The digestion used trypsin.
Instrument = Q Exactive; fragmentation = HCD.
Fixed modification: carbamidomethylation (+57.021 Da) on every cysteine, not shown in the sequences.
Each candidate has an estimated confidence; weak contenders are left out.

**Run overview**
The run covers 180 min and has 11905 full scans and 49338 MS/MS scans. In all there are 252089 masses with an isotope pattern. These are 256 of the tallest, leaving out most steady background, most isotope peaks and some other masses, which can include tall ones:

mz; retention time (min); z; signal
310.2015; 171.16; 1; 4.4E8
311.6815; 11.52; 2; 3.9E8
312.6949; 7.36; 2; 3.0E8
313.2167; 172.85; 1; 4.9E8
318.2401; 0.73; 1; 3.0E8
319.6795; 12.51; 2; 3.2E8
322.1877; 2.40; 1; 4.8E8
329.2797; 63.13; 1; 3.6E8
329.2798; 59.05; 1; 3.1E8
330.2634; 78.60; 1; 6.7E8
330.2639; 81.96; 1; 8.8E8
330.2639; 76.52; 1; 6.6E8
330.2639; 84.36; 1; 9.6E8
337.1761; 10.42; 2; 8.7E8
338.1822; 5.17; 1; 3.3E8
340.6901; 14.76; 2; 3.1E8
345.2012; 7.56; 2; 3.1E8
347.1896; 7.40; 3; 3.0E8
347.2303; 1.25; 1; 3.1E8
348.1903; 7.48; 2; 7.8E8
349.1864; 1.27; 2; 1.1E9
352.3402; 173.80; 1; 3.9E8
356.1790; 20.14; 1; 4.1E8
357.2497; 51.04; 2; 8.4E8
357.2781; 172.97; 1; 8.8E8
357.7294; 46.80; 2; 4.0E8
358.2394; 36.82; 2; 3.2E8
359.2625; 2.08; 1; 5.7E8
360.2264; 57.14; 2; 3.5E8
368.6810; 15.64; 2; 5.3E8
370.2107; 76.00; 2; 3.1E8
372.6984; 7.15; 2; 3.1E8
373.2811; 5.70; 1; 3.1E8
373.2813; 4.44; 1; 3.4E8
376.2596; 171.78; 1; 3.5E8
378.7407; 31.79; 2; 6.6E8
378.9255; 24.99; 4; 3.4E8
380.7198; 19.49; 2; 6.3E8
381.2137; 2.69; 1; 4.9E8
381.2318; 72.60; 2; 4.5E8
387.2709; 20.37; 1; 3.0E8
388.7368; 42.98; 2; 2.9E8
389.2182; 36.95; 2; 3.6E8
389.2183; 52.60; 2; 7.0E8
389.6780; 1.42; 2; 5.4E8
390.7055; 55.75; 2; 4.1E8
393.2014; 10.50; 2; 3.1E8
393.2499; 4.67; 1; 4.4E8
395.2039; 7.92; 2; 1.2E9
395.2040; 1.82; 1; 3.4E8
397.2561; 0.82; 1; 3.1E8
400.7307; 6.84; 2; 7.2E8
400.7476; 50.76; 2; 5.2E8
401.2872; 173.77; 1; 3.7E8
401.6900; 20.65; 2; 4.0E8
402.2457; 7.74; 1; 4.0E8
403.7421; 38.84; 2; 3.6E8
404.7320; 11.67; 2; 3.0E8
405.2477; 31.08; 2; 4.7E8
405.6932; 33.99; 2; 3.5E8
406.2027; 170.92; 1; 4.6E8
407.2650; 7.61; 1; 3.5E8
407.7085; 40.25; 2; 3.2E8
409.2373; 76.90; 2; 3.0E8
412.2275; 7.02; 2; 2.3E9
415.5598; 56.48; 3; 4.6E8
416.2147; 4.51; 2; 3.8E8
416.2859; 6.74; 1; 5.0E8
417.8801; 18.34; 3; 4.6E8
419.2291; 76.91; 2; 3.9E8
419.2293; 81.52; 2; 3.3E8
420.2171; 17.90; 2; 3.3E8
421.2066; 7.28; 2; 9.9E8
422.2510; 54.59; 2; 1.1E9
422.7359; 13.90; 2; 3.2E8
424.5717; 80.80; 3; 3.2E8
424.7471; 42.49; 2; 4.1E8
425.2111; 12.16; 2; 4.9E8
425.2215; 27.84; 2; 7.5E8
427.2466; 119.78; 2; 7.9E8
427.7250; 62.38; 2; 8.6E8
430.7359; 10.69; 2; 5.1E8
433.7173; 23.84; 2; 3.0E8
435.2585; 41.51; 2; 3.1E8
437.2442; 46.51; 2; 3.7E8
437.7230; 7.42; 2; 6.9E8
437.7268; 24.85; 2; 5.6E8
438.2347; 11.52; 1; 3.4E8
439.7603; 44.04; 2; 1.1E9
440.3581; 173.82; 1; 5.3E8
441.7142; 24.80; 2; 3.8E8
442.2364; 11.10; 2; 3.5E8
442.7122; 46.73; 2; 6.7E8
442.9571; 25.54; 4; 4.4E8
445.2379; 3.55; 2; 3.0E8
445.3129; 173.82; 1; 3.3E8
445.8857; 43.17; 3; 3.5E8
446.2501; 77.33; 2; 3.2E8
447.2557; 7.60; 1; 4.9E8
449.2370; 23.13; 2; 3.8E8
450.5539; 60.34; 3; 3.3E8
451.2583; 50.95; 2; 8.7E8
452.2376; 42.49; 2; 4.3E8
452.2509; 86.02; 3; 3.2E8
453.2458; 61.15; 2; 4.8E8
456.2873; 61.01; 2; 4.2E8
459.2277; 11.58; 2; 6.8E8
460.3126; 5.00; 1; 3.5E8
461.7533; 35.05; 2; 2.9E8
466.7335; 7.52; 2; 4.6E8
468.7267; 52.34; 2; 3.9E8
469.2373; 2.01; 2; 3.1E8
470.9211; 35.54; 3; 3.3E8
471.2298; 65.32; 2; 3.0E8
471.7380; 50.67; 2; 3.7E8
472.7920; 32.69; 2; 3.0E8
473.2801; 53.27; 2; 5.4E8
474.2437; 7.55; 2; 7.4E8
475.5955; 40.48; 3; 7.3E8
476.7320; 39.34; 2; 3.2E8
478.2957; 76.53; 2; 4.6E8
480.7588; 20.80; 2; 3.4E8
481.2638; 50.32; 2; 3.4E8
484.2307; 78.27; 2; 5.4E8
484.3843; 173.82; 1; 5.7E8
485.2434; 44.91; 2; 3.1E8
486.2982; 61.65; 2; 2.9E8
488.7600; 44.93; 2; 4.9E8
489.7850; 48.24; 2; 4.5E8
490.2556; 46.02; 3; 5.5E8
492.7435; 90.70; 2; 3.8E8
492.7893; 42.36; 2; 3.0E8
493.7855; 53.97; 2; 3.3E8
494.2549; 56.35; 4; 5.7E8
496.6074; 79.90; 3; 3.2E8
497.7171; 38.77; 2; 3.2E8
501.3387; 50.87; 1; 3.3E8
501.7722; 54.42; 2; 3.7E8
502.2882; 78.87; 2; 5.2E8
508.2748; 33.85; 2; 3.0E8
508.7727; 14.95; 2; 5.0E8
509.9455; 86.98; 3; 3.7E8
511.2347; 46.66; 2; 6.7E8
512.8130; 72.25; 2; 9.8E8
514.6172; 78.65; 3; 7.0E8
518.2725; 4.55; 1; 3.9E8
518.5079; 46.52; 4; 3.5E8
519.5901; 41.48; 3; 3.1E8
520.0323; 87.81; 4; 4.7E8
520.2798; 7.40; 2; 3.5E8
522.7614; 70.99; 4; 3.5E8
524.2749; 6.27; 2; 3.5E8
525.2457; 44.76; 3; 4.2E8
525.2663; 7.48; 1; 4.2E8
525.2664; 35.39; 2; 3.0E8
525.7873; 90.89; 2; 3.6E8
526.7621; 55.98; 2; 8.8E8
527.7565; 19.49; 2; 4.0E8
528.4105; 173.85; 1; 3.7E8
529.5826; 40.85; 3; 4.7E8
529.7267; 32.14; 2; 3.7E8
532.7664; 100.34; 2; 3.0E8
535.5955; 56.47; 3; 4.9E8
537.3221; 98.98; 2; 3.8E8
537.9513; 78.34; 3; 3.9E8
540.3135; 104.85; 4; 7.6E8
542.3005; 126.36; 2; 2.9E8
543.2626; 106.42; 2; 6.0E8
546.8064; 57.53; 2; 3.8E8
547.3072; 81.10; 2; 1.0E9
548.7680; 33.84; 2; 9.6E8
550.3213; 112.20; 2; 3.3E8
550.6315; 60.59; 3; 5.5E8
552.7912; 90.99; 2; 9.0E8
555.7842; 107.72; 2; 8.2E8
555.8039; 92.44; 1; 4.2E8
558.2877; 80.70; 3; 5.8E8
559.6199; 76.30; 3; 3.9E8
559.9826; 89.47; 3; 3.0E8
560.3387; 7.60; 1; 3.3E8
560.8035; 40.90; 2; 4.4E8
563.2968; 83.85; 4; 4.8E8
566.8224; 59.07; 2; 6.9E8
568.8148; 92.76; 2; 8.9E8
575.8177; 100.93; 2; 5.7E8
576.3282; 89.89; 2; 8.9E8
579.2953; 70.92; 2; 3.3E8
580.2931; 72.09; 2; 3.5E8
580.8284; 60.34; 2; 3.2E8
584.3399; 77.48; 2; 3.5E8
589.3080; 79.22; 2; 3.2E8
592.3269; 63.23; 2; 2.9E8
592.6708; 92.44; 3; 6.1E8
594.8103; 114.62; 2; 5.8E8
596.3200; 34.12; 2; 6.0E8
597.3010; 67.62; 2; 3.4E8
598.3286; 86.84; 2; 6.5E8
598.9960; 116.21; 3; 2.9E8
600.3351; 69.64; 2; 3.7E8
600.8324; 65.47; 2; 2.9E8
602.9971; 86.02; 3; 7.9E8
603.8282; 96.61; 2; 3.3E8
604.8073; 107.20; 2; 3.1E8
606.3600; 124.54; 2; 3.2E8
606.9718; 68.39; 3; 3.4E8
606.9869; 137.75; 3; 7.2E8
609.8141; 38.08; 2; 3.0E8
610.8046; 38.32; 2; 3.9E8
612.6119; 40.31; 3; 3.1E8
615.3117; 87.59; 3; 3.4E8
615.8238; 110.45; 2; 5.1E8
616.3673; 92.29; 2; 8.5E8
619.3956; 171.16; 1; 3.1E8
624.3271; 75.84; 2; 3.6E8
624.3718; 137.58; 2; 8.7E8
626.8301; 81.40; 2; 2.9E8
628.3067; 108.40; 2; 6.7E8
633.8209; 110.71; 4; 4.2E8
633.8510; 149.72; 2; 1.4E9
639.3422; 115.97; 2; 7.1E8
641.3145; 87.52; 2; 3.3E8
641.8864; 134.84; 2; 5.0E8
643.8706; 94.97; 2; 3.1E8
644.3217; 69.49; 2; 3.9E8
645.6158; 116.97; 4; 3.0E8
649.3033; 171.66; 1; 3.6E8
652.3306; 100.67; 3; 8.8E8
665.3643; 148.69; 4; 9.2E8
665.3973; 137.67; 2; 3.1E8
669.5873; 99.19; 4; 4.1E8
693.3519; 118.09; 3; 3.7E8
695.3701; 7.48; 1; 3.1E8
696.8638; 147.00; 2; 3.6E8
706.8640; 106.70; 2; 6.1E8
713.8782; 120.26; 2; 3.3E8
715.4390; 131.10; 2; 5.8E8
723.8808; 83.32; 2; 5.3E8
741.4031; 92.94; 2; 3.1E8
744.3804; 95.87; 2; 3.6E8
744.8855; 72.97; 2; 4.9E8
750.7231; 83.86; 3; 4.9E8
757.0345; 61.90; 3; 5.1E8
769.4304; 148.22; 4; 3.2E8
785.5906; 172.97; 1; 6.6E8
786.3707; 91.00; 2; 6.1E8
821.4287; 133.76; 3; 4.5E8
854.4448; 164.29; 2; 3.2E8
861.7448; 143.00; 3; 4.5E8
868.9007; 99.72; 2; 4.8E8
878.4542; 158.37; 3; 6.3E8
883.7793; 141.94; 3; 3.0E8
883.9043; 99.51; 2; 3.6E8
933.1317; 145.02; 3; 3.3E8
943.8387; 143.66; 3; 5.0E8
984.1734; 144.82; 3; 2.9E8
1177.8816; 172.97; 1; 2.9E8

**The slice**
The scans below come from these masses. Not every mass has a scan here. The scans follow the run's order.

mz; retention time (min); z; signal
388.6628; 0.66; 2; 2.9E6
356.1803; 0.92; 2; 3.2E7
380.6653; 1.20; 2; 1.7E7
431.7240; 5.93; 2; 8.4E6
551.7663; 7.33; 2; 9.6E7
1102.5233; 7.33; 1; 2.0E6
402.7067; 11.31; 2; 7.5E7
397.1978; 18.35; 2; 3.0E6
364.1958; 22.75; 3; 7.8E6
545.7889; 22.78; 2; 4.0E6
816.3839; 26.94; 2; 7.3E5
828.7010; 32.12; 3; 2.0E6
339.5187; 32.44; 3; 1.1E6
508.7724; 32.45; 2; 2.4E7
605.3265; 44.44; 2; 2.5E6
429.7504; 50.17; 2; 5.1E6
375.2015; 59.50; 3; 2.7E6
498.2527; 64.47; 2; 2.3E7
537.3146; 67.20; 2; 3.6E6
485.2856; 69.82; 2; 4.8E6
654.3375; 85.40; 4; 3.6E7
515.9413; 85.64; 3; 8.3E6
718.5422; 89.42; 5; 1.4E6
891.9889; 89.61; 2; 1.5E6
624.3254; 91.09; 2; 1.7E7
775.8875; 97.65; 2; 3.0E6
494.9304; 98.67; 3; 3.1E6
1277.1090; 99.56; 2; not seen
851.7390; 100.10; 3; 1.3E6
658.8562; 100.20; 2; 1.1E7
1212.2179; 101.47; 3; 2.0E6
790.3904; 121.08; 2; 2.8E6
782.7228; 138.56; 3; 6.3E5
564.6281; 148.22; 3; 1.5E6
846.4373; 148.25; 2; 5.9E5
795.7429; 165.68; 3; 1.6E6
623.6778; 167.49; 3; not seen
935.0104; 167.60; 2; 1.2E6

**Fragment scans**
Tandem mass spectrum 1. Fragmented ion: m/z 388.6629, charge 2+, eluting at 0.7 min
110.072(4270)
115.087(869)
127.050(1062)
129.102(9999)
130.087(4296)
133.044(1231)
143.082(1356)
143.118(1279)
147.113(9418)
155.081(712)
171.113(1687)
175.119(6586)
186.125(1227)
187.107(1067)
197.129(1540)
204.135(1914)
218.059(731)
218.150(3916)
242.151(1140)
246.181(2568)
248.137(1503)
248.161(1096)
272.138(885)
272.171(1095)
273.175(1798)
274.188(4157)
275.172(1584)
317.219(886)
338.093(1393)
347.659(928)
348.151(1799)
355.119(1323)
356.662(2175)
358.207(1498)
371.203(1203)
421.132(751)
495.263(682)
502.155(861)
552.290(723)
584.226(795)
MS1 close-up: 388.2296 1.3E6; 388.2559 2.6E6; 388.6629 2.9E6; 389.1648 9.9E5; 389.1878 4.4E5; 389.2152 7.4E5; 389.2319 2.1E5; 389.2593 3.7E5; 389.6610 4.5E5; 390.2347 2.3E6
Best hit: CGHM(+15.99)AGK
Confidence: confident
Interpreted peaks: 110.072 immonium H | 129.102 y1-H2O | 130.087 y1-NH3 | 133.044 a1 | 147.113 y1 | 186.125 y2-H2O | 187.107 y2-NH3 | 204.135 y2 | 218.059 b2 | 275.172 y3 | 355.119 b3 | 356.662 parent-CH4SO++ | 358.207 y4-CH4SO | 502.155 b4 | 552.290 y6-CH4SO

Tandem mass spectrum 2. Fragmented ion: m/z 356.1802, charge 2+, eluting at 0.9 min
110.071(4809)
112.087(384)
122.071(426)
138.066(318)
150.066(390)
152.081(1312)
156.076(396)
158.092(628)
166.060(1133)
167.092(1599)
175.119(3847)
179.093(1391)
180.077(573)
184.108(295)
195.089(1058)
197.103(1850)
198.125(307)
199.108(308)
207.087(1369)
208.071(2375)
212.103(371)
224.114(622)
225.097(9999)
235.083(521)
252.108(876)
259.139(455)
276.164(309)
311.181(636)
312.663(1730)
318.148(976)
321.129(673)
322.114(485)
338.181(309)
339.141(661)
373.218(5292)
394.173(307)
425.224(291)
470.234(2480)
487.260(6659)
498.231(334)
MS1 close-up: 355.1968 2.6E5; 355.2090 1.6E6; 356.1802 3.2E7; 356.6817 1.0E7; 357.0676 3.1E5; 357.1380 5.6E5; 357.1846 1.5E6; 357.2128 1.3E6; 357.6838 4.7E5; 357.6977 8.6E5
Best hit: no confident match

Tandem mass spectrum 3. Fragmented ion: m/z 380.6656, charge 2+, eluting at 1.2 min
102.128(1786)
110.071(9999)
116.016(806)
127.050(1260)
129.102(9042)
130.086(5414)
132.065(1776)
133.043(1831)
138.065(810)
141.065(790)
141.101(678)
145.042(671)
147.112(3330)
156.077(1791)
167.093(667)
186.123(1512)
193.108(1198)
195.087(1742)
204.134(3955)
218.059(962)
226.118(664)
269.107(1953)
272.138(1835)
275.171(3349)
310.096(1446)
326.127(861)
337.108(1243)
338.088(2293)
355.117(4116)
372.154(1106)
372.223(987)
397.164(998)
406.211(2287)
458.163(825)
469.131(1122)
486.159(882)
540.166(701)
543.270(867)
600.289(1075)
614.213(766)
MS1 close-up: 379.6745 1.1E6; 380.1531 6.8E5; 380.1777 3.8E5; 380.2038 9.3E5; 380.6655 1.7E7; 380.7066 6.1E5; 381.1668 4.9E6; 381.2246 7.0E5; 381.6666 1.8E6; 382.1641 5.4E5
Relative to scan 1, this peptide measures about 15.99 Da lighter. The peaks in common include scan 1's b2, b3, y1, y2 and y3. Shifted by that mass: that scan's b4 to 486.159.
Best hit: CGHMAGK
Confidence: confident
Interpreted peaks: 110.071 immonium H | 129.102 y1-H2O | 130.086 y1-NH3 | 133.043 a1 | 147.112 y1 | 167.093 GH-CO internal | 186.123 y2-H2O | 195.087 GH internal | 204.134 y2 | 218.059 b2 | 269.107 HM internal | 272.138 y5++ | 275.171 y3 | 326.127 GHM internal | 337.108 b3-H2O | 355.117 b3 | 372.154 parent-NH3++ | 397.164 GHMA internal | 406.211 y4 | 458.163 a4 | 486.159 b4 | 543.270 y5 | 600.289 y6 | 614.213 b6

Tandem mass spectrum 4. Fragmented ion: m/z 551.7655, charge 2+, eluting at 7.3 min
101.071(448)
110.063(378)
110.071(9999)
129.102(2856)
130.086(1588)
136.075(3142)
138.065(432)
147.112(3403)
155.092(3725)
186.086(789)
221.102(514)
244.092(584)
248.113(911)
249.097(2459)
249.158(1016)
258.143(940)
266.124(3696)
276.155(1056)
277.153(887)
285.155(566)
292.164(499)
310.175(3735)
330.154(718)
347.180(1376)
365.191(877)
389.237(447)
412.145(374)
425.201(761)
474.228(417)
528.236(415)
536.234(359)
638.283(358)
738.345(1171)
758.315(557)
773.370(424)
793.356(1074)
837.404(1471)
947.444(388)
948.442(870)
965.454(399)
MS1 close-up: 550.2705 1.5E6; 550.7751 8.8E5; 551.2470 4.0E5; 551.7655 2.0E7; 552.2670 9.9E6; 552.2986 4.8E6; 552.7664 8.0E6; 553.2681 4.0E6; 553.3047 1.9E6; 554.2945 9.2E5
Best hit: HQVGQQDYK
Confidence: confident
Interpreted peaks: 101.071 immonium Q | 110.071 immonium H | 129.102 y1-H2O | 130.086 y1-NH3 | 136.075 immonium Y | 147.112 y1 | 186.086 GQ internal | 244.092 QD internal | 248.113 b2-H2O | 249.097 b2-NH3 | 266.124 b2 | 285.155 QVG internal | 292.164 y2-H2O | 310.175 y2 | 347.180 b3-H2O | 365.191 b3 | 425.201 y3 | 474.228 y8-H2O++ | 536.234 y4-NH3 | 738.345 y6 | 793.356 b7 | 837.404 y7 | 948.442 y8-NH3

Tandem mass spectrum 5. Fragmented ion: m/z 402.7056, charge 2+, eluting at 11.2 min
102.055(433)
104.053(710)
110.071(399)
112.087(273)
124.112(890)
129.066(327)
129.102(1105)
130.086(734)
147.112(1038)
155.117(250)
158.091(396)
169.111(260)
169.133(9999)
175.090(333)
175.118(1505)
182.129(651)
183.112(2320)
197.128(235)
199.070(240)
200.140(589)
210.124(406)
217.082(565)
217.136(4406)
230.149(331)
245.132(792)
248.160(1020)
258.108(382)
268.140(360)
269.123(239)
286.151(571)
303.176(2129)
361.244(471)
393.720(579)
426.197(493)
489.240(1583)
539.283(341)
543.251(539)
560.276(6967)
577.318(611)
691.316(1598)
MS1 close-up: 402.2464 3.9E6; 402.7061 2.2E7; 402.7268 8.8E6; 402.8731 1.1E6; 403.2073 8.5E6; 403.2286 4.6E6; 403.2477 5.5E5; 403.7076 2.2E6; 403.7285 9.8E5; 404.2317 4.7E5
Best hit: LMAGEQR
Confidence: fairly confident
Interpreted peaks: 102.055 immonium E | 104.053 immonium M | 112.087 immonium R-NH3 | 129.066 AG internal | 158.091 y1-NH3 | 175.118 y1 | 217.136 a2 | 245.132 b2 | 258.108 EQ internal | 286.151 y2-NH3 | 303.176 y2 | 489.240 y4 | 543.251 y5-NH3 | 560.276 y5 | 691.316 y6

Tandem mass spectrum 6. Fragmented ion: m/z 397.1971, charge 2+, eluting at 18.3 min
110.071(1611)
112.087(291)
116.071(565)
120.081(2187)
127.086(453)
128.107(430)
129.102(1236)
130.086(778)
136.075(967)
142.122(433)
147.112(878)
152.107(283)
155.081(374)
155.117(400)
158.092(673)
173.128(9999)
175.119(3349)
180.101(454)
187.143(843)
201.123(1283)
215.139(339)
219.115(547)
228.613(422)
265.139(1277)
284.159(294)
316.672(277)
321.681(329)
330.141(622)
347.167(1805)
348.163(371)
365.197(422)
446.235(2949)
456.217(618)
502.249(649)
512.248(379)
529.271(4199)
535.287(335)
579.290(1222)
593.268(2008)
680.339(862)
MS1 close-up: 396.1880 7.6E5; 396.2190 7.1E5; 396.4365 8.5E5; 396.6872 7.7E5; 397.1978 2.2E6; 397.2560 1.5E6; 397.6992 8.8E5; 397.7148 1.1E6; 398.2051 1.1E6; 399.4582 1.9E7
Best hit: SIM(+15.99)VGDR
Confidence: confident
Interpreted peaks: 112.087 immonium R-NH3 | 158.092 y1-NH3 | 173.128 a2 | 175.119 y1 | 201.123 b2 | 284.159 b3-CH4SO | 330.141 y3-NH3 | 347.167 y3 | 365.197 parent-CH4SO++ | 446.235 y4 | 529.271 y5-CH4SO | 593.268 y5

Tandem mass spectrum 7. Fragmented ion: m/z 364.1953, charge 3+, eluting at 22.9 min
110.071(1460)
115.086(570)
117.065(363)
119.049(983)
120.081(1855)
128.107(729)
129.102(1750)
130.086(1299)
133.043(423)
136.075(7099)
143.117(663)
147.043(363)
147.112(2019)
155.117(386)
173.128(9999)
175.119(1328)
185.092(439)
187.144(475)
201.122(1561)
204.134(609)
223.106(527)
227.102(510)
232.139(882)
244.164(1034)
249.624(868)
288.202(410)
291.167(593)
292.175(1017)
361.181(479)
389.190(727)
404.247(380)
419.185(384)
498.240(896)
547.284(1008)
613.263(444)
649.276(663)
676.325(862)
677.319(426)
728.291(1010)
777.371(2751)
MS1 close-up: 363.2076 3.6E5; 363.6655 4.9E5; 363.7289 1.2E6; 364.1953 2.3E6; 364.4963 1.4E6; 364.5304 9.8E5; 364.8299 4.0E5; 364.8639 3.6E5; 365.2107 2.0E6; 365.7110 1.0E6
Best hit: LSITEERDK
Confidence: confident
Interpreted peaks: 129.102 y1-H2O | 130.086 y1-NH3 | 147.112 y1 | 173.128 a2 | 201.122 b2 | 389.190 y6++ | 547.284 y4 | 676.325 y5 | 777.371 y6

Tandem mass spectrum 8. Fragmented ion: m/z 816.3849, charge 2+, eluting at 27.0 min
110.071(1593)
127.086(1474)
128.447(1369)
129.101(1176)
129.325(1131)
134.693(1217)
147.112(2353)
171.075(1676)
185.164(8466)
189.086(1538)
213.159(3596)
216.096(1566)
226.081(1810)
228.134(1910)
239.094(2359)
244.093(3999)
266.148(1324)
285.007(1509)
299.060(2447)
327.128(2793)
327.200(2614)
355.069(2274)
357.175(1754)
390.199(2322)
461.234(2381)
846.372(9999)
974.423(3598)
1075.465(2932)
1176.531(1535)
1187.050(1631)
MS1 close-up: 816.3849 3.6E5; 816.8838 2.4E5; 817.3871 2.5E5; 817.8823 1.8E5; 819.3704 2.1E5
Best hit: VINETTGAPCQANEK
Confidence: confident
Interpreted peaks: 129.101 y1-H2O | 147.112 y1 | 185.164 a2 | 213.159 b2 | 216.096 NE-CO internal | 226.081 NE-H2O internal | 228.134 IN internal | 244.093 NE internal | 327.200 b3 | 357.175 INE internal | 390.199 y3 | 461.234 y4 | 846.372 y7 | 974.423 y9 | 1075.465 y10 | 1176.531 y11

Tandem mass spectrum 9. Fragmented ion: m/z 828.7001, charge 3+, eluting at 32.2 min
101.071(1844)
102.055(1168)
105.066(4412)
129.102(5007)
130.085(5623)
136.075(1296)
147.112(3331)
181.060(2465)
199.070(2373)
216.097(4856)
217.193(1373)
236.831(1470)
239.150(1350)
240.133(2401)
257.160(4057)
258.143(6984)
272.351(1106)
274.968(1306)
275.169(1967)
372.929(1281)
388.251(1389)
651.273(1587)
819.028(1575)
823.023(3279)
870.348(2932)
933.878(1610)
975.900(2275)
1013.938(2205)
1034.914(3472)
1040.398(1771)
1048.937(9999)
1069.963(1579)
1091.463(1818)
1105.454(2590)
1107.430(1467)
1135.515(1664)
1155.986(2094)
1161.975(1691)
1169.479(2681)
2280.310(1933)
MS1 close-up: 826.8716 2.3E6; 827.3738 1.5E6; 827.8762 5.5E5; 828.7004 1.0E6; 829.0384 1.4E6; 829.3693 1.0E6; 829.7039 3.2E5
Best hit: none found

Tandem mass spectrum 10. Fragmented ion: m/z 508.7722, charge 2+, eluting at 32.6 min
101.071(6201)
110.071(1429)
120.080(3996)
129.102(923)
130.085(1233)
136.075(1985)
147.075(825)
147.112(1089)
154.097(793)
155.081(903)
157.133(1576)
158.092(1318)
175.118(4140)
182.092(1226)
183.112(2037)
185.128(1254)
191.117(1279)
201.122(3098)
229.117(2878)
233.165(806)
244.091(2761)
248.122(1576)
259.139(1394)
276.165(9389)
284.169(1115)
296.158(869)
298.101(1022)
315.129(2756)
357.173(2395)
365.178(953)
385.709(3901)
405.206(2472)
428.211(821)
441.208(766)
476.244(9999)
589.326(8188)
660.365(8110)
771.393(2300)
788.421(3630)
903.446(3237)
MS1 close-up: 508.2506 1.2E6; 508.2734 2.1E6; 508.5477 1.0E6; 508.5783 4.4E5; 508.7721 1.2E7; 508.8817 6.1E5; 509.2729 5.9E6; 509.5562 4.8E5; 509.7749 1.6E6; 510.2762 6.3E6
Best hit: LDQALAETR
Confidence: confident
Interpreted peaks: 101.071 immonium Q | 157.133 AL-CO internal | 158.092 y1-NH3 | 175.118 y1 | 185.128 AL internal | 201.122 a2 | 229.117 b2 | 244.091 DQ internal | 259.139 y2-NH3 | 276.165 y2 | 315.129 DQA internal | 357.173 b3 | 385.709 y7-H2O++ | 405.206 y3 | 428.211 b4 | 476.244 y4 | 589.326 y5 | 660.365 y6 | 771.393 y7-NH3 | 788.421 y7 | 903.446 y8

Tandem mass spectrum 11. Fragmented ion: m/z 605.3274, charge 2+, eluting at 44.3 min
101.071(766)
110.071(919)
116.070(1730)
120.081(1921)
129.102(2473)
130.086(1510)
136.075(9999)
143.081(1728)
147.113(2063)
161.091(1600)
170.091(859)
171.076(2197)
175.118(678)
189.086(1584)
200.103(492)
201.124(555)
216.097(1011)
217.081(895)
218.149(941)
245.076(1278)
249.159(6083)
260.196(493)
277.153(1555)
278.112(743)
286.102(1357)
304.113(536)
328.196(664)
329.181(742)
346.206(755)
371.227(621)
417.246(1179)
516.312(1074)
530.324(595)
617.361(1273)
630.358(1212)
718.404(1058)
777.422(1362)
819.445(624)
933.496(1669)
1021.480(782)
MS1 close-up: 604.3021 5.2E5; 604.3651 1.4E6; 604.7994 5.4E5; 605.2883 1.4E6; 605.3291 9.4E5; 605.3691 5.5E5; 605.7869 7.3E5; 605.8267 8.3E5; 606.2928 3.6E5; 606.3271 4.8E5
Best hit: LYNTTSLAQAK
Confidence: confident
Interpreted peaks: 101.071 immonium Q | 129.102 y1-H2O | 130.086 y1-NH3 | 136.075 immonium Y | 147.113 y1 | 161.091 TS-CO internal | 171.076 TS-H2O internal | 189.086 TS internal | 200.103 AQ internal | 201.124 y2-NH3 | 216.097 NT internal | 218.149 y2 | 249.159 a2 | 277.153 b2 | 278.112 YN internal | 328.196 y3-H2O | 329.181 y3-NH3 | 346.206 y3 | 417.246 y4 | 530.324 y5 | 617.361 y6 | 718.404 y7 | 819.445 y8 | 933.496 y9

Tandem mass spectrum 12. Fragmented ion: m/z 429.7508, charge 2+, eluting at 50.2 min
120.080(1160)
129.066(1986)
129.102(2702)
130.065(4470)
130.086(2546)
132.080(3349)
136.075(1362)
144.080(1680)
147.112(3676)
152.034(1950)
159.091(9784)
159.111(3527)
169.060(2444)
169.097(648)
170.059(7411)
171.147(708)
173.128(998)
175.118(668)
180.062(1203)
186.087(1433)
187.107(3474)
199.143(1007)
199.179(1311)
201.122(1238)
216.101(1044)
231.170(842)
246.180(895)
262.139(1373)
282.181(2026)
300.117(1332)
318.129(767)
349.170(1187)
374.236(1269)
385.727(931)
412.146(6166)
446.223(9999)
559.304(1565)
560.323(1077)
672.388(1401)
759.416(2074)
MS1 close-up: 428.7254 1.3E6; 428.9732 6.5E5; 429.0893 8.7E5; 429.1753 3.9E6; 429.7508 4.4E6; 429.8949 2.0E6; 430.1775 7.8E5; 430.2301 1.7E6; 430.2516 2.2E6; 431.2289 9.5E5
Best hit: VSLLPSDK
Confidence: confident
Interpreted peaks: 129.102 y1-H2O | 130.086 y1-NH3 | 147.112 y1 | 159.111 a2 | 169.097 b2-H2O | 187.107 b2 | 262.139 y2 | 282.181 b3-H2O | 300.117 PSD internal | 349.170 y3 | 446.223 y4 | 559.304 y5 | 672.388 y6 | 759.416 y7

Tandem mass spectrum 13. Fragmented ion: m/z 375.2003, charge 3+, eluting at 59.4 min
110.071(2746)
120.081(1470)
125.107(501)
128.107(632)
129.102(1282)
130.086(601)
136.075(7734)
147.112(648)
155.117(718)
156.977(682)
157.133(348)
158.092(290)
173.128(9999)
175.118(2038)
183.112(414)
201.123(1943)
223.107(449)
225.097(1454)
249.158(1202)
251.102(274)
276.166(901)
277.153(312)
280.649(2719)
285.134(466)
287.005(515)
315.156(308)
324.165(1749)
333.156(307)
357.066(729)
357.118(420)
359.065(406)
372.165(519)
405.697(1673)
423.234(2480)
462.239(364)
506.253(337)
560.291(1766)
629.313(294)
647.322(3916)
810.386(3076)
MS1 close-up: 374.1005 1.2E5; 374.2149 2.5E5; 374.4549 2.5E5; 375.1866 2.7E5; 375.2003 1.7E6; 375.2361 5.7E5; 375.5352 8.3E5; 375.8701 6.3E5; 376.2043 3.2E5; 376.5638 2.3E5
Best hit: LSLYSHFTR
Confidence: confident
Interpreted peaks: 110.071 immonium H | 120.081 immonium F | 136.075 immonium Y | 158.092 y1-NH3 | 173.128 a2 | 175.118 y1 | 183.112 b2-H2O | 201.123 b2 | 223.107 YS-CO internal | 225.097 SH internal | 249.158 LY-CO internal | 251.102 YS internal | 276.166 y2 | 277.153 LY internal | 280.649 y4++ | 285.134 HF internal | 324.165 y5++ | 372.165 SHF internal | 405.697 y6++ | 423.234 y3 | 462.239 y7++ | 560.291 y4 | 629.313 y5-H2O | 647.322 y5 | 810.386 y6

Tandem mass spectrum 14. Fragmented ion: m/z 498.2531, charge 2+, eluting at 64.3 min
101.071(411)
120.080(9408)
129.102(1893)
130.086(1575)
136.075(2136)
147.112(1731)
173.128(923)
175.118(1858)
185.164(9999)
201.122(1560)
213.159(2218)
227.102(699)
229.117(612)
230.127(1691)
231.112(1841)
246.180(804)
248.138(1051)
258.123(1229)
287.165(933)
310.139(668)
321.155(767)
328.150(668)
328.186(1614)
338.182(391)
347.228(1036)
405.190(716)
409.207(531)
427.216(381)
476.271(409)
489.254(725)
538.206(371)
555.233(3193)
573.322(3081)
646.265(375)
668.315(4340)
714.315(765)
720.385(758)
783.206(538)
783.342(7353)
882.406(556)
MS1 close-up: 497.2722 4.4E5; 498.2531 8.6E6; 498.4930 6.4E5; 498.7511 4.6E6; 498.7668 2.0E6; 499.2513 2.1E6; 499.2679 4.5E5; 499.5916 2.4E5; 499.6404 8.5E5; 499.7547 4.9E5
Best hit: LVDLGCYR
Confidence: confident
Interpreted peaks: 136.075 immonium Y | 175.118 y1 | 185.164 a2 | 201.122 DL-CO internal | 213.159 b2 | 229.117 DL internal | 321.155 y2-NH3 | 328.186 b3 | 338.182 y2 | 538.206 y4-NH3 | 555.233 y4 | 668.315 y5 | 783.342 y6 | 882.406 y7

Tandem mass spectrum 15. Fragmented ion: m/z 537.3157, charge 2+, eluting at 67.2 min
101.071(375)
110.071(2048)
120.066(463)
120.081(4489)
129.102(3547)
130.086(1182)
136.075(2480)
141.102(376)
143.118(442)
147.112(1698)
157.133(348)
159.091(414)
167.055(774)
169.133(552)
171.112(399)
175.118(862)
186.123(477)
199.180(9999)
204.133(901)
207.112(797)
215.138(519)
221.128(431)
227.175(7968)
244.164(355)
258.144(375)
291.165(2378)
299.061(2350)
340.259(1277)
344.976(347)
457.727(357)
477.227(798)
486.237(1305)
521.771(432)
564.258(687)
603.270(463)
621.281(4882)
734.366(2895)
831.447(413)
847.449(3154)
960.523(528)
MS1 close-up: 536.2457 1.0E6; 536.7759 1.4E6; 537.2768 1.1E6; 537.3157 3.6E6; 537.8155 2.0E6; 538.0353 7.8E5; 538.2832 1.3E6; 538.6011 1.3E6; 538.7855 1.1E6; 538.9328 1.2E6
Best hit: ILLLGSGESGK
Confidence: confident
Interpreted peaks: 129.102 y1-H2O | 130.086 y1-NH3 | 143.118 LG-CO internal | 147.112 y1 | 171.112 LG internal | 186.123 y2-H2O | 199.180 a2 | 204.133 y2 | 227.175 b2 | 258.144 LGS internal | 291.165 y3 | 340.259 b3 | 477.227 y5 | 564.258 y6 | 603.270 y7-H2O | 621.281 y7 | 734.366 y8 | 847.449 y9

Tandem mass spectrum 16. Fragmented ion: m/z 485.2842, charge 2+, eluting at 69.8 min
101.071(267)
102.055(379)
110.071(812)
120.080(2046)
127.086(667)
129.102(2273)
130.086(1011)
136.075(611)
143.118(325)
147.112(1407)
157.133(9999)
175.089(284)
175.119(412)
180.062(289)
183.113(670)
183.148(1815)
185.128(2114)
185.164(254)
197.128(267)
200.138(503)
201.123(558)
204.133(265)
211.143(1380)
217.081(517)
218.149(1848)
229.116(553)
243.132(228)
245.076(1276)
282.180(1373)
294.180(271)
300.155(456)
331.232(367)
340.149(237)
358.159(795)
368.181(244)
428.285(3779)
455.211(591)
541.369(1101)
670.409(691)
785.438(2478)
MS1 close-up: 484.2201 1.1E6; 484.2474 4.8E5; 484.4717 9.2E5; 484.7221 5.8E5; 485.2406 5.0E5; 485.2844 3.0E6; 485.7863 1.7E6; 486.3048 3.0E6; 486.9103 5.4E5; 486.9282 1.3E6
Best hit: ALDELPIAK
Confidence: confident
Interpreted peaks: 102.055 immonium E | 129.102 y1-H2O | 130.086 y1-NH3 | 147.112 y1 | 157.133 a2 | 183.148 LP-CO internal | 185.128 b2 | 200.138 y2-H2O | 201.123 y2-NH3 | 211.143 LP internal | 217.081 DE-CO internal | 218.149 y2 | 229.116 LD internal | 243.132 EL internal | 245.076 DE internal | 282.180 PIA internal | 300.155 b3 | 331.232 y3 | 340.149 LDE-H2O internal | 358.159 LDE internal | 428.285 y4 | 455.211 DELP internal | 541.369 y5 | 670.409 y6 | 785.438 y7

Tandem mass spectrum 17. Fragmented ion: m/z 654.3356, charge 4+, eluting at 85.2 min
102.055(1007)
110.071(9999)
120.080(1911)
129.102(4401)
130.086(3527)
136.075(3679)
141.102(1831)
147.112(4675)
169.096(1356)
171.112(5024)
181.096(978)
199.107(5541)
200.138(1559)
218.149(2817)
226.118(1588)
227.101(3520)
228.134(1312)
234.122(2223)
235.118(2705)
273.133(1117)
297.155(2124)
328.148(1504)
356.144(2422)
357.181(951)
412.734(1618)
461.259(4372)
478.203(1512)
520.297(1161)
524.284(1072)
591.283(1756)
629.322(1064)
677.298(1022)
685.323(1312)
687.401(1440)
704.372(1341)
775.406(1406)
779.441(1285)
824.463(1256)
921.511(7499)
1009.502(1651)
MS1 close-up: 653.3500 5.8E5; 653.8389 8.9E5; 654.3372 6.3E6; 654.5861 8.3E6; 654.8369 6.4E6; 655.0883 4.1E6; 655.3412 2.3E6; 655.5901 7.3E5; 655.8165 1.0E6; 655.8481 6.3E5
Best hit: TPEEYSVNHPAGAINIPHNELLAK
Confidence: fairly confident
Interpreted peaks: 102.055 immonium E | 110.071 immonium H | 129.102 y1-H2O | 130.086 y1-NH3 | 136.075 immonium Y | 141.102 PA-CO internal | 147.112 y1 | 169.096 PA internal | 171.112 a2 | 181.096 b2-H2O | 199.107 b2 | 200.138 y2-H2O | 218.149 y2 | 226.118 PAG internal | 227.101 PE internal | 228.134 IN internal | 235.118 HP internal | 297.155 PAGA internal | 328.148 b3 | 356.144 PEE internal | 412.734 y7++ | 461.259 y8++ | 478.203 PHNE internal | 524.284 PAGAIN internal | 591.283 PHNEL internal | 687.401 y6 | 704.372 PHNELL internal | 779.441 y15++ | 824.463 y7 | 921.511 y8

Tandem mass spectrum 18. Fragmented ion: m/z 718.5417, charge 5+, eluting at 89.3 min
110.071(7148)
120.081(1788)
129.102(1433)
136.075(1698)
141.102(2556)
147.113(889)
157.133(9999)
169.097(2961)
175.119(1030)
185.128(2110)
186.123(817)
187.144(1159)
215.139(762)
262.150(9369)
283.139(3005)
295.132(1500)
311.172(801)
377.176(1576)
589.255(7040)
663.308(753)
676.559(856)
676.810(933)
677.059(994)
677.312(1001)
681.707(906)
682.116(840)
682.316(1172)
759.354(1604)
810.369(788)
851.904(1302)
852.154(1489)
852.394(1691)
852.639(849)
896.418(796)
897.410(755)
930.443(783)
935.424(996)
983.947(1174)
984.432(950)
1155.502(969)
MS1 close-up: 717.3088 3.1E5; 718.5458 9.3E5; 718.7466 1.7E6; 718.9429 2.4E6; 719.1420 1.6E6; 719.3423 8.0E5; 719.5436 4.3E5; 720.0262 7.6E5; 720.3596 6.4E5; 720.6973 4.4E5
Best hit: AIPANVGYHGYQHTLCTSINHVVCHGIPDDSR
Confidence: fairly confident
Interpreted peaks: 110.071 immonium H | 136.075 immonium Y | 141.102 PA-CO internal | 157.133 a2 | 169.097 PA internal | 175.119 y1 | 185.128 b2 | 187.144 TL-CO internal | 215.139 TL internal | 262.150 y2 | 283.139 PAN internal | 295.132 y5++ | 377.176 y3 | 589.255 y5 | 759.354 y7 | 896.418 y8 | 983.947 y17++

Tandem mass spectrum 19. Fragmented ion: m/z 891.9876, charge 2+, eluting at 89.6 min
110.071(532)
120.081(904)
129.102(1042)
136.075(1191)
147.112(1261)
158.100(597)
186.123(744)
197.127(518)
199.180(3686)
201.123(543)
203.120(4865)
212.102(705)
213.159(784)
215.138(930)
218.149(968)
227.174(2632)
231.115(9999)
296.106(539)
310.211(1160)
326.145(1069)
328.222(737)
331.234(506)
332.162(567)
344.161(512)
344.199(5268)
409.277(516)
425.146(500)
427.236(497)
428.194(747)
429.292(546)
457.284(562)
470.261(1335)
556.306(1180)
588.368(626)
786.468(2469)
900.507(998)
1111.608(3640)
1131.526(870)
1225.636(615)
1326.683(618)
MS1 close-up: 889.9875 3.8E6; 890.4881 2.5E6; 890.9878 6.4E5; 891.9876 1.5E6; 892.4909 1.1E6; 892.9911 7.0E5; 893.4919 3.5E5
Best hit: MVIITNPNNPTGTVLAK
Confidence: confident
Interpreted peaks: 129.102 y1-H2O | 147.112 y1 | 197.127 IT-H2O internal | 199.180 II-CO internal | 201.123 y2-NH3 | 203.120 a2 | 212.102 NP internal | 213.159 VI internal | 215.138 IT internal | 218.149 y2 | 227.174 II internal | 231.115 b2 | 310.211 IIT-H2O internal | 326.145 NPN internal | 328.222 IIT internal | 331.234 y3 | 344.199 b3 | 457.284 b4 | 556.306 y11++ | 588.368 y6 | 786.468 y8 | 900.507 y9 | 1111.608 y11

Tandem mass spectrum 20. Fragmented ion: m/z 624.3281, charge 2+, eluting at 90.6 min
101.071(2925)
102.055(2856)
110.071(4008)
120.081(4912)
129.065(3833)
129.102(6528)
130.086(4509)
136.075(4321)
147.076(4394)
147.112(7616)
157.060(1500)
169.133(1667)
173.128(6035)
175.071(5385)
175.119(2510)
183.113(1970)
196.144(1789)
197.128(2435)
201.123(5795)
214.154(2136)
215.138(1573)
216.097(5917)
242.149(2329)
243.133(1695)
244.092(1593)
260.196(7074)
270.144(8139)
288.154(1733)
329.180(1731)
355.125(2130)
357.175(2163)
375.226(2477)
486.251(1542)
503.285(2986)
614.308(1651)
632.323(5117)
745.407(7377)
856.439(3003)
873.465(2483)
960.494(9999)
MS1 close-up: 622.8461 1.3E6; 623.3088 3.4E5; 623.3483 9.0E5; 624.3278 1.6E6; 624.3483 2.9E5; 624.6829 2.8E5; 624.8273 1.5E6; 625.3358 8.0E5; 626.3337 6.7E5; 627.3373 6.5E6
Best hit: SSLSQLEQDLK
Confidence: confident
Interpreted peaks: 101.071 immonium Q | 102.055 immonium E | 129.102 y1-H2O | 130.086 y1-NH3 | 147.076 a2 | 147.112 y1 | 157.060 b2-H2O | 173.128 SL-CO internal | 175.071 b2 | 183.113 SL-H2O internal | 201.123 SL internal | 214.154 QL-CO internal | 215.138 LE-CO internal | 216.097 SQ internal | 242.149 QL internal | 243.133 LE internal | 244.092 QD internal | 260.196 y2 | 270.144 b3-H2O | 288.154 b3 | 329.180 LSQ internal | 357.175 b4-H2O | 375.226 y3 | 486.251 y4-NH3 | 503.285 y4 | 614.308 y5-H2O | 632.323 y5 | 745.407 y6 | 856.439 y7-NH3 | 873.465 y7 | 960.494 y8

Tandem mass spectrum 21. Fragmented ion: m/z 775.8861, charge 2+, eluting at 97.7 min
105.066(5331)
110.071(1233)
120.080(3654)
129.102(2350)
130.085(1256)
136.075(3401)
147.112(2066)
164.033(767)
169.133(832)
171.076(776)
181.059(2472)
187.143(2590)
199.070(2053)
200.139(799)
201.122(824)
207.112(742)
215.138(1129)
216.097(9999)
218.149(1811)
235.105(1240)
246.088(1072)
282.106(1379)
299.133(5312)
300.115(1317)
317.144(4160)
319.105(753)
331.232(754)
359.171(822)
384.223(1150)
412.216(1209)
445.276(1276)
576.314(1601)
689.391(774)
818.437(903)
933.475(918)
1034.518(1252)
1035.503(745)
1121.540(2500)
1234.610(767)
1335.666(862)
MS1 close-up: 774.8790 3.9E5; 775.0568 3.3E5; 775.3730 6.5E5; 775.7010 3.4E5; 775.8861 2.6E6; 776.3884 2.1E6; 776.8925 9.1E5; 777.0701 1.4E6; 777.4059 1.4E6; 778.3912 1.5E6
Best hit: SQTLSTDEIMNIAK
Confidence: confident
Interpreted peaks: 129.102 y1-H2O | 130.085 y1-NH3 | 147.112 y1 | 187.143 TL-CO internal | 199.070 b2-NH3 | 200.139 y2-H2O | 201.122 y2-NH3 | 215.138 TL internal | 216.097 b2 | 218.149 y2 | 246.088 MN internal | 299.133 b3-H2O | 300.115 b3-NH3 | 317.144 b3 | 331.232 y3 | 359.171 IMN internal | 412.216 b4-H2O | 445.276 y4 | 576.314 y5 | 689.391 y6 | 818.437 y7 | 933.475 y8 | 1034.518 y9 | 1121.540 y10 | 1234.610 y11 | 1335.666 y12

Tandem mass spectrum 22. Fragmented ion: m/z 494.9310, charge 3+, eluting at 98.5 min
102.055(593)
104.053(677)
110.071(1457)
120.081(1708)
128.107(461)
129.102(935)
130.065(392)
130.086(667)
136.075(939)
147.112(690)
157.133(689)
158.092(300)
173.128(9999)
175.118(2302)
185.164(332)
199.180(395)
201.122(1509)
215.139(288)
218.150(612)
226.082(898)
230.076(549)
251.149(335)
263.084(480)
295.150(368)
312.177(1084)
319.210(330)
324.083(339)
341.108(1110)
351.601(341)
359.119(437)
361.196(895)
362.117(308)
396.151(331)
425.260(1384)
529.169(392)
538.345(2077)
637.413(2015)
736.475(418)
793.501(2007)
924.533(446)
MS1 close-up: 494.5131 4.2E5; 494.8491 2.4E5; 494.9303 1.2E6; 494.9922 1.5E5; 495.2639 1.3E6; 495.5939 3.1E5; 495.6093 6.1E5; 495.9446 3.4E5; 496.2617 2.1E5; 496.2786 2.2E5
Best hit: SLENDMGVVLLHR
Confidence: confident
Interpreted peaks: 102.055 immonium E | 104.053 immonium M | 110.071 immonium H | 158.092 y1-NH3 | 173.128 a2 | 175.118 y1 | 201.122 b2 | 230.076 ND internal | 251.149 LH internal | 295.150 y2-NH3 | 312.177 y2 | 319.210 y5++ | 341.108 END-H2O internal | 359.119 END internal | 425.260 y3 | 538.345 y4 | 637.413 y5 | 736.475 y6 | 793.501 y7 | 924.533 y8

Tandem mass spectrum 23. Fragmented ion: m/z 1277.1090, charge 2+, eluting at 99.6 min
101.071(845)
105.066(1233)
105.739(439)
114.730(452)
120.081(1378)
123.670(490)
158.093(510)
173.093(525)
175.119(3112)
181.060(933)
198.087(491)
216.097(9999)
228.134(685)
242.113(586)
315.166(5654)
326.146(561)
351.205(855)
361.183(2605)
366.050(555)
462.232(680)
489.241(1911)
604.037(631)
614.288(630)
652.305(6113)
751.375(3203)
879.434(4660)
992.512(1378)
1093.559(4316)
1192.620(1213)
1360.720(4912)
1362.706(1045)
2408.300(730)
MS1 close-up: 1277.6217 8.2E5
Best hit: SQVFSTADDNQPAVTIQVYQGER
Confidence: confident
Interpreted peaks: 101.071 immonium Q | 120.081 immonium F | 158.093 y1-NH3 | 173.093 TA internal | 175.119 y1 | 198.087 b2-H2O | 216.097 b2 | 228.134 QV internal | 315.166 b3 | 361.183 y3 | 462.232 b4 | 489.241 y4 | 652.305 y5 | 751.375 y6 | 879.434 y7 | 992.512 y8 | 1093.559 y9 | 1192.620 y10 | 1360.720 y12

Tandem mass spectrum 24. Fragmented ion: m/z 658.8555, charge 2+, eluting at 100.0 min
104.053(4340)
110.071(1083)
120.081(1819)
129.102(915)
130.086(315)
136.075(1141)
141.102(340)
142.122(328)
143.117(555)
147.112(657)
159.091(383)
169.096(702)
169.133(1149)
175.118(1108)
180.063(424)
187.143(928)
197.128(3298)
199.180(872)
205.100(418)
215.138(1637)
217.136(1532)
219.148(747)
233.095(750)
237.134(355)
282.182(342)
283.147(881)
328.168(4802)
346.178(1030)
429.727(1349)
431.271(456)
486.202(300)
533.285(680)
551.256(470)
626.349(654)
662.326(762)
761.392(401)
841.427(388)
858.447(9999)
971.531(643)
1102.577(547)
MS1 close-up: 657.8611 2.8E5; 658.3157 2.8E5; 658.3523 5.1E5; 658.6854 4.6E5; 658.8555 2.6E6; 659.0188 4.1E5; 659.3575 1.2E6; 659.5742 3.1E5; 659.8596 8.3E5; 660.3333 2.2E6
Best hit: LTMIPVECVVR
Confidence: confident
Interpreted peaks: 104.053 immonium M | 175.118 y1 | 187.143 a2 | 197.128 b2-H2O | 205.100 TM-CO internal | 215.138 b2 | 233.095 TM internal | 328.168 b3-H2O | 346.178 b3 | 429.727 y7++ | 486.202 PVEC internal | 533.285 y4 | 662.326 y5 | 761.392 y6 | 841.427 y7-NH3 | 858.447 y7 | 971.531 y8 | 1102.577 y9

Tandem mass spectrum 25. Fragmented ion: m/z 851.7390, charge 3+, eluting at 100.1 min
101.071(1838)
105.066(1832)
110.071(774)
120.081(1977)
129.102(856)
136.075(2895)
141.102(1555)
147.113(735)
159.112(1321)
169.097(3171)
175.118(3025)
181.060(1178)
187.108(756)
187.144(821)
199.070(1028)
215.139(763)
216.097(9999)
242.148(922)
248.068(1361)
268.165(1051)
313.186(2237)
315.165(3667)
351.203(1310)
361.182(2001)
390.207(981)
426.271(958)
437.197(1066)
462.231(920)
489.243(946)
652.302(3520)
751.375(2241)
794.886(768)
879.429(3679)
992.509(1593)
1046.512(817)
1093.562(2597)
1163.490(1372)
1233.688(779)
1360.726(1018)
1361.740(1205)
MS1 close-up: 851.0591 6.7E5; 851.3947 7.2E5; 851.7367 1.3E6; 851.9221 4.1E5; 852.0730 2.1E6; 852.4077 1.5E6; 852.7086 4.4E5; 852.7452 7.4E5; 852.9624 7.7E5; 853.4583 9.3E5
Same neutral mass as scan 23, at another charge. Shared peaks include scan 23's y3, y4, y5, y6, y7, y8, y9 and y12.
Best hit: SQVFSTADDNQPAVTIQVYQGER
Confidence: confident
Interpreted peaks: 101.071 immonium Q | 120.081 immonium F | 136.075 immonium Y | 141.102 PA-CO internal | 169.097 PA internal | 175.118 y1 | 187.144 TI-CO internal | 199.070 b2-NH3 | 215.139 TI internal | 216.097 b2 | 242.148 IQ internal | 268.165 PAV internal | 315.165 b3 | 361.182 y3 | 462.231 b4 | 489.243 y4 | 652.302 y5 | 751.375 y6 | 879.429 y7 | 992.509 y8 | 1093.562 y9 | 1360.726 y12 | 1361.740 y12 iso1

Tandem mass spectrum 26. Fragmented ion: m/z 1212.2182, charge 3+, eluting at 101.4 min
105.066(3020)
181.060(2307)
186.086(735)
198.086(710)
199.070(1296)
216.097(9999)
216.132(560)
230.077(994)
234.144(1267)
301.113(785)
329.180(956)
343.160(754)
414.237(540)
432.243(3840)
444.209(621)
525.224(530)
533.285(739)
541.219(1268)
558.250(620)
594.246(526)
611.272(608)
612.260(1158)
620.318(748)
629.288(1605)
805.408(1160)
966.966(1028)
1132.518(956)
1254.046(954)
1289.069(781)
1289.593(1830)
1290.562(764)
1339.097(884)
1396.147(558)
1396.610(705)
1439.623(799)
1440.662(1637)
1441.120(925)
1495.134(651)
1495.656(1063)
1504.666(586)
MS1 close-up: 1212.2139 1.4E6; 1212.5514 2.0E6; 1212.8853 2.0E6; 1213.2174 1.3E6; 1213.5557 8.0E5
Best hit: SQLDNAQSDVANEAMEGINRTDINQDNASTPTSK
Confidence: fairly confident
Interpreted peaks: 186.086 NA internal | 198.086 b2-H2O | 199.070 b2-NH3 | 216.097 b2 | 216.132 y2-H2O | 230.077 DN internal | 234.144 y2 | 301.113 DNA internal | 329.180 b3 | 343.160 LDN internal | 414.237 y4-H2O | 432.243 y4 | 444.209 b4 | 533.285 y5 | 541.219 b5-NH3 | 558.250 b5 | 611.272 b6-H2O | 612.260 b6-NH3 | 620.318 y6 | 629.288 b6 | 805.408 y8 | 1396.147 y26++

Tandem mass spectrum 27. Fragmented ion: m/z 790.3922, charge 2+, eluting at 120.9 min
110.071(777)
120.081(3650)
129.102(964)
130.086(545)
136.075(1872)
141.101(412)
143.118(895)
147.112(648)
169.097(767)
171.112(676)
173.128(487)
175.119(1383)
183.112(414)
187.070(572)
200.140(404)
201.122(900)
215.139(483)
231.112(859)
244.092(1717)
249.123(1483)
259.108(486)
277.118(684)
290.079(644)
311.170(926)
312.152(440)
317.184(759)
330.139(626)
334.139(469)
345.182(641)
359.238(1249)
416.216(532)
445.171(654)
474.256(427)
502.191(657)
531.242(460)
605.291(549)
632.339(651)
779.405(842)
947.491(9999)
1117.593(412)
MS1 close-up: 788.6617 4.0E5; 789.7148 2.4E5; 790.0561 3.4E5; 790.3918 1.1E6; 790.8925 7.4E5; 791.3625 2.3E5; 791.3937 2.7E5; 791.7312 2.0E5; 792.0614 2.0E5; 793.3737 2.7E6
Best hit: EFADGIPAFGTDALR
Confidence: confident
Interpreted peaks: 120.081 immonium F | 141.101 PA-CO internal | 143.118 GI-CO internal | 169.097 PA internal | 171.112 GI internal | 175.119 y1 | 187.070 AD internal | 244.092 ADG internal | 249.123 a2 | 259.108 b2-H2O | 277.118 b2 | 330.139 b3-H2O | 334.139 FAD internal | 359.238 y3 | 445.171 b4-H2O | 474.256 y9++ | 502.191 b5-H2O | 632.339 y6 | 779.405 y7 | 947.491 y9 | 1117.593 y11

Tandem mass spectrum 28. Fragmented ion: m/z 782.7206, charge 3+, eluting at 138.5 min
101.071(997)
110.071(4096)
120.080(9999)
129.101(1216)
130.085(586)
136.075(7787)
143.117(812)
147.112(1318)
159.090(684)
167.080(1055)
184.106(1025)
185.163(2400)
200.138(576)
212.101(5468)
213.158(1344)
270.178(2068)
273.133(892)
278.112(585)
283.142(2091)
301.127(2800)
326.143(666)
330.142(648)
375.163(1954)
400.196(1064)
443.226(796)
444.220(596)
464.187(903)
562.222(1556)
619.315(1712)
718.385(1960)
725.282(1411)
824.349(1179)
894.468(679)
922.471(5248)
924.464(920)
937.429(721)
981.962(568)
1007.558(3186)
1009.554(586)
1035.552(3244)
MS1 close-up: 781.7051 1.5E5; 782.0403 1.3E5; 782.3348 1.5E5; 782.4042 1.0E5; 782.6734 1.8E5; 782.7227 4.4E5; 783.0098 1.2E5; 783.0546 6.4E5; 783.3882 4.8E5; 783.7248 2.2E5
Best hit: RLGYEVFGLPNYLVYHYNE
Confidence: fairly confident
Interpreted peaks: 110.071 immonium H | 120.080 immonium F | 136.075 immonium Y | 184.106 PN-CO internal | 185.163 LV-CO internal | 212.101 PN internal | 213.158 LV internal | 273.133 YH-CO internal | 278.112 NY internal | 301.127 YH internal | 375.163 PNY internal | 400.196 VYH internal | 464.187 YHY internal | 562.222 y4 | 619.315 b5 | 718.385 b6 | 725.282 y5 | 824.349 y6 | 922.471 b8 | 937.429 y7 | 1007.558 a9 | 1035.552 b9

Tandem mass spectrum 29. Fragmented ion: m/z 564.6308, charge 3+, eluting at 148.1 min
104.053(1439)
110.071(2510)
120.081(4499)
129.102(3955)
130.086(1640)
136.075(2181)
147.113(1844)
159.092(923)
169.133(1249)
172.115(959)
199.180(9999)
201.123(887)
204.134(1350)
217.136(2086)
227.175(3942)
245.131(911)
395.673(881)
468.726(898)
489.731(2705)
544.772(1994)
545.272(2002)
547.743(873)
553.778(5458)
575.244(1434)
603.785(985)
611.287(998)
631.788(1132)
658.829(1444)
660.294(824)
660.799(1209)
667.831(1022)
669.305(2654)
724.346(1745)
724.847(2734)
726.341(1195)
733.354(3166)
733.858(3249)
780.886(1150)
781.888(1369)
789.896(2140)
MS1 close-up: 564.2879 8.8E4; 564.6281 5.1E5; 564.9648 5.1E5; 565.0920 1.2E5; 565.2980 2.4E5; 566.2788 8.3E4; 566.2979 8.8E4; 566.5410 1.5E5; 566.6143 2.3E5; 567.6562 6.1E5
Best hit: ILMLDGLPNLQELGK plus a potassium ion in place of a proton (+37.956 Da), site not determined
Confidence: fairly confident
Interpreted peaks: 104.053 immonium M | 129.102 y1-H2O | 130.086 y1-NH3 | 147.113 y1 | 199.180 a2 | 204.134 y2 | 217.136 LM-CO internal | 227.175 b2 | 245.131 LM internal | 468.726 y8++ | 544.772 y10-H2O++ | 545.272 y10-NH3++ | 553.778 y10++ | 611.287 y11++ | 658.829 y12-H2O++ | 667.831 y12++ | 724.346 y13-H2O++ | 724.847 y13-NH3++ | 733.354 y13++ | 733.858 y13++ iso1 | 780.886 y14-H2O++ | 789.896 y14++

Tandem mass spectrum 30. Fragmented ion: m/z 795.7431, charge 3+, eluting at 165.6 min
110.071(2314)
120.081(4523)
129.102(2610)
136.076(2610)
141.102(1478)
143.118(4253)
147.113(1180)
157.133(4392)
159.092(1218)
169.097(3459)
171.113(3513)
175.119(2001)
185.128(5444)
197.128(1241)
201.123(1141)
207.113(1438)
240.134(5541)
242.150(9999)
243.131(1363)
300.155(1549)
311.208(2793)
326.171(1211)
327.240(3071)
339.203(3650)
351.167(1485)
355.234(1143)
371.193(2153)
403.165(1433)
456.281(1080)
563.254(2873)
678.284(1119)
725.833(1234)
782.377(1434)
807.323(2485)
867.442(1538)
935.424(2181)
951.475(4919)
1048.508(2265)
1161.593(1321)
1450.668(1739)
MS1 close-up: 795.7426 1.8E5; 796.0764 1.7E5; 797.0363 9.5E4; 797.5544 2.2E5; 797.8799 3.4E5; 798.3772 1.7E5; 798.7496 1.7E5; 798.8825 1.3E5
Best hit: LAGLEPAAVICEIIKEDGEMAR
Confidence: confident
Interpreted peaks: 141.102 PA-CO internal | 143.118 GL-CO internal | 157.133 a2 | 169.097 PA internal | 171.113 GL internal | 175.119 y1 | 185.128 b2 | 240.134 PAA internal | 242.150 b3 | 300.155 GLE internal | 327.240 a4 | 339.203 PAAV internal | 355.234 b4 | 371.193 AGLE internal | 403.165 ICE internal | 563.254 y5 | 678.284 y6 | 725.833 y12++ | 782.377 y13++ | 807.323 y7 | 935.424 y8 | 951.475 y17++ | 1048.508 y9 | 1161.593 y10 | 1450.668 y12

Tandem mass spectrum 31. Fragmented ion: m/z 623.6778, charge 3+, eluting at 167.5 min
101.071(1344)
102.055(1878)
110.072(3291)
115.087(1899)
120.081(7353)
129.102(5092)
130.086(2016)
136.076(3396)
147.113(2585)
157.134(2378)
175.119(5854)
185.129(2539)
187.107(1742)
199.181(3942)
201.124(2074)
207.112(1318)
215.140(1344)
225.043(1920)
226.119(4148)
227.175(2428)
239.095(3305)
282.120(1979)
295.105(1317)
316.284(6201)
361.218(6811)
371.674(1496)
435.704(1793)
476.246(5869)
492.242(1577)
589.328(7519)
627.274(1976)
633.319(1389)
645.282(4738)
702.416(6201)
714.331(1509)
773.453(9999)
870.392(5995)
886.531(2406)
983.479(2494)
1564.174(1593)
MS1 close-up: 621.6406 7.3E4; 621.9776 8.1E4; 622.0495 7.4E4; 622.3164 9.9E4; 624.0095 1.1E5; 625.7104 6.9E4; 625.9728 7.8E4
Best hit: TPAPDYPQLLALLDSVR
Confidence: confident
Interpreted peaks: 101.071 immonium Q | 136.076 immonium Y | 157.134 LA-CO internal | 175.119 y1 | 185.129 LA internal | 187.107 SV internal | 199.181 LL-CO internal | 226.119 PQ internal | 227.175 LL internal | 361.218 y3 | 476.246 y4 | 589.328 y5 | 627.274 b6-H2O | 645.282 b6 | 702.416 y6 | 773.453 y7 | 870.392 b8 | 886.531 y8 | 983.479 b9

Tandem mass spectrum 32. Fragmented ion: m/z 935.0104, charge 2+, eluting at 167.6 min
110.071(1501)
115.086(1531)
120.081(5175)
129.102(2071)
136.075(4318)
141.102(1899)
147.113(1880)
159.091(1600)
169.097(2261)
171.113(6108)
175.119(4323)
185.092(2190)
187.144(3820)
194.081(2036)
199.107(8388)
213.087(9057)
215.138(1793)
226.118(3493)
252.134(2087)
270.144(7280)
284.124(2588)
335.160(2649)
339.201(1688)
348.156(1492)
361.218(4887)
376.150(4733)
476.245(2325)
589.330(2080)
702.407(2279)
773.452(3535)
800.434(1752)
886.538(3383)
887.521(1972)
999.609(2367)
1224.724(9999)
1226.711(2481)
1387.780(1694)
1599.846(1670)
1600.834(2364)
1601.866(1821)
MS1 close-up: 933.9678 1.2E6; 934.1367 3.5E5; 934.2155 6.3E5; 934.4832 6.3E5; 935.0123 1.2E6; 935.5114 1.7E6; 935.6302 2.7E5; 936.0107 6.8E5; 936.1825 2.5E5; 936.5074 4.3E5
The same neutral mass as scan 31, at another charge and at about the same time. Shared peaks include scan 31's y1, y3, y4, y5, y6, y7 and y8.
Best hit: TPAPDYPQLLALLDSVR
Confidence: confident
Interpreted peaks: 136.075 immonium Y | 141.102 PA-CO internal | 169.097 PA internal | 171.113 a2 | 175.119 y1 | 185.092 PD-CO internal | 199.107 b2 | 213.087 PD internal | 226.118 PQ internal | 252.134 b3-H2O | 270.144 b3 | 284.124 APD internal | 339.201 PQL internal | 361.218 y3 | 376.150 PDY internal | 476.245 y4 | 589.330 y5 | 702.407 y6 | 773.452 y7 | 800.434 y14++ | 886.538 y8 | 999.609 y9 | 1224.724 y11 | 1387.780 y12 | 1599.846 y14

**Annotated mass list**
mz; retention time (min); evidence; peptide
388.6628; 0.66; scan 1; CGHM(+15.99)AGK
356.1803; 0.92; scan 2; unassigned
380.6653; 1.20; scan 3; CGHMAGK
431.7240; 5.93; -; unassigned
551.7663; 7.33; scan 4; HQVGQQDYK
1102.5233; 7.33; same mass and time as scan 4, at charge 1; HQVGQQDYK
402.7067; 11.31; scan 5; LMAGEQR
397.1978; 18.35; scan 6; SIM(+15.99)VGDR
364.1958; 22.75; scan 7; LSITEERDK
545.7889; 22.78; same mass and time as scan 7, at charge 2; LSITEERDK
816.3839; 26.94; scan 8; VINETTGAPCQANEK
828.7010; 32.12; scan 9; unassigned
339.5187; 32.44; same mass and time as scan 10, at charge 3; LDQALAETR
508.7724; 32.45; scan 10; LDQALAETR
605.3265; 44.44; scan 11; LYNTTSLAQAK
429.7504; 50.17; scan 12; VSLLPSDK
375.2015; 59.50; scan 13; LSLYSHFTR
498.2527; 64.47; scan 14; LVDLGCYR
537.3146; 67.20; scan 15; ILLLGSGESGK
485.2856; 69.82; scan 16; ALDELPIAK
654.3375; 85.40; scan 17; TPEEYSVNHPAGAINIPHNELLAK
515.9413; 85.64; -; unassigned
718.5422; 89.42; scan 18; AIPANVGYHGYQHTLCTSINHVVCHGIPDDSR
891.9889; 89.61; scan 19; MVIITNPNNPTGTVLAK
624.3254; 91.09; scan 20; SSLSQLEQDLK
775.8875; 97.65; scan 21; SQTLSTDEIMNIAK
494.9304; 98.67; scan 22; SLENDMGVVLLHR
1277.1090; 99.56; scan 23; SQVFSTADDNQPAVTIQVYQGER
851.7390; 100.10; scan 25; SQVFSTADDNQPAVTIQVYQGER
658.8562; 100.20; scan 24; LTMIPVECVVR
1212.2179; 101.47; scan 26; SQLDNAQSDVANEAMEGINRTDINQDNASTPTSK
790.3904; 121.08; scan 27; EFADGIPAFGTDALR
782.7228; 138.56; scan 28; RLGYEVFGLPNYLVYHYNE
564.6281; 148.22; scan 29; ILMLDGLPNLQELGK + a potassium ion in place of a proton (+37.956 Da) (site open)
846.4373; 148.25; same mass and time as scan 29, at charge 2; ILMLDGLPNLQELGK with a potassium ion in place of a proton (+37.956 Da); the site is not settled
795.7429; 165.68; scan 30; LAGLEPAAVICEIIKEDGEMAR
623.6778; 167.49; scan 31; TPAPDYPQLLALLDSVR
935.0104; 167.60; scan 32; TPAPDYPQLLALLDSVR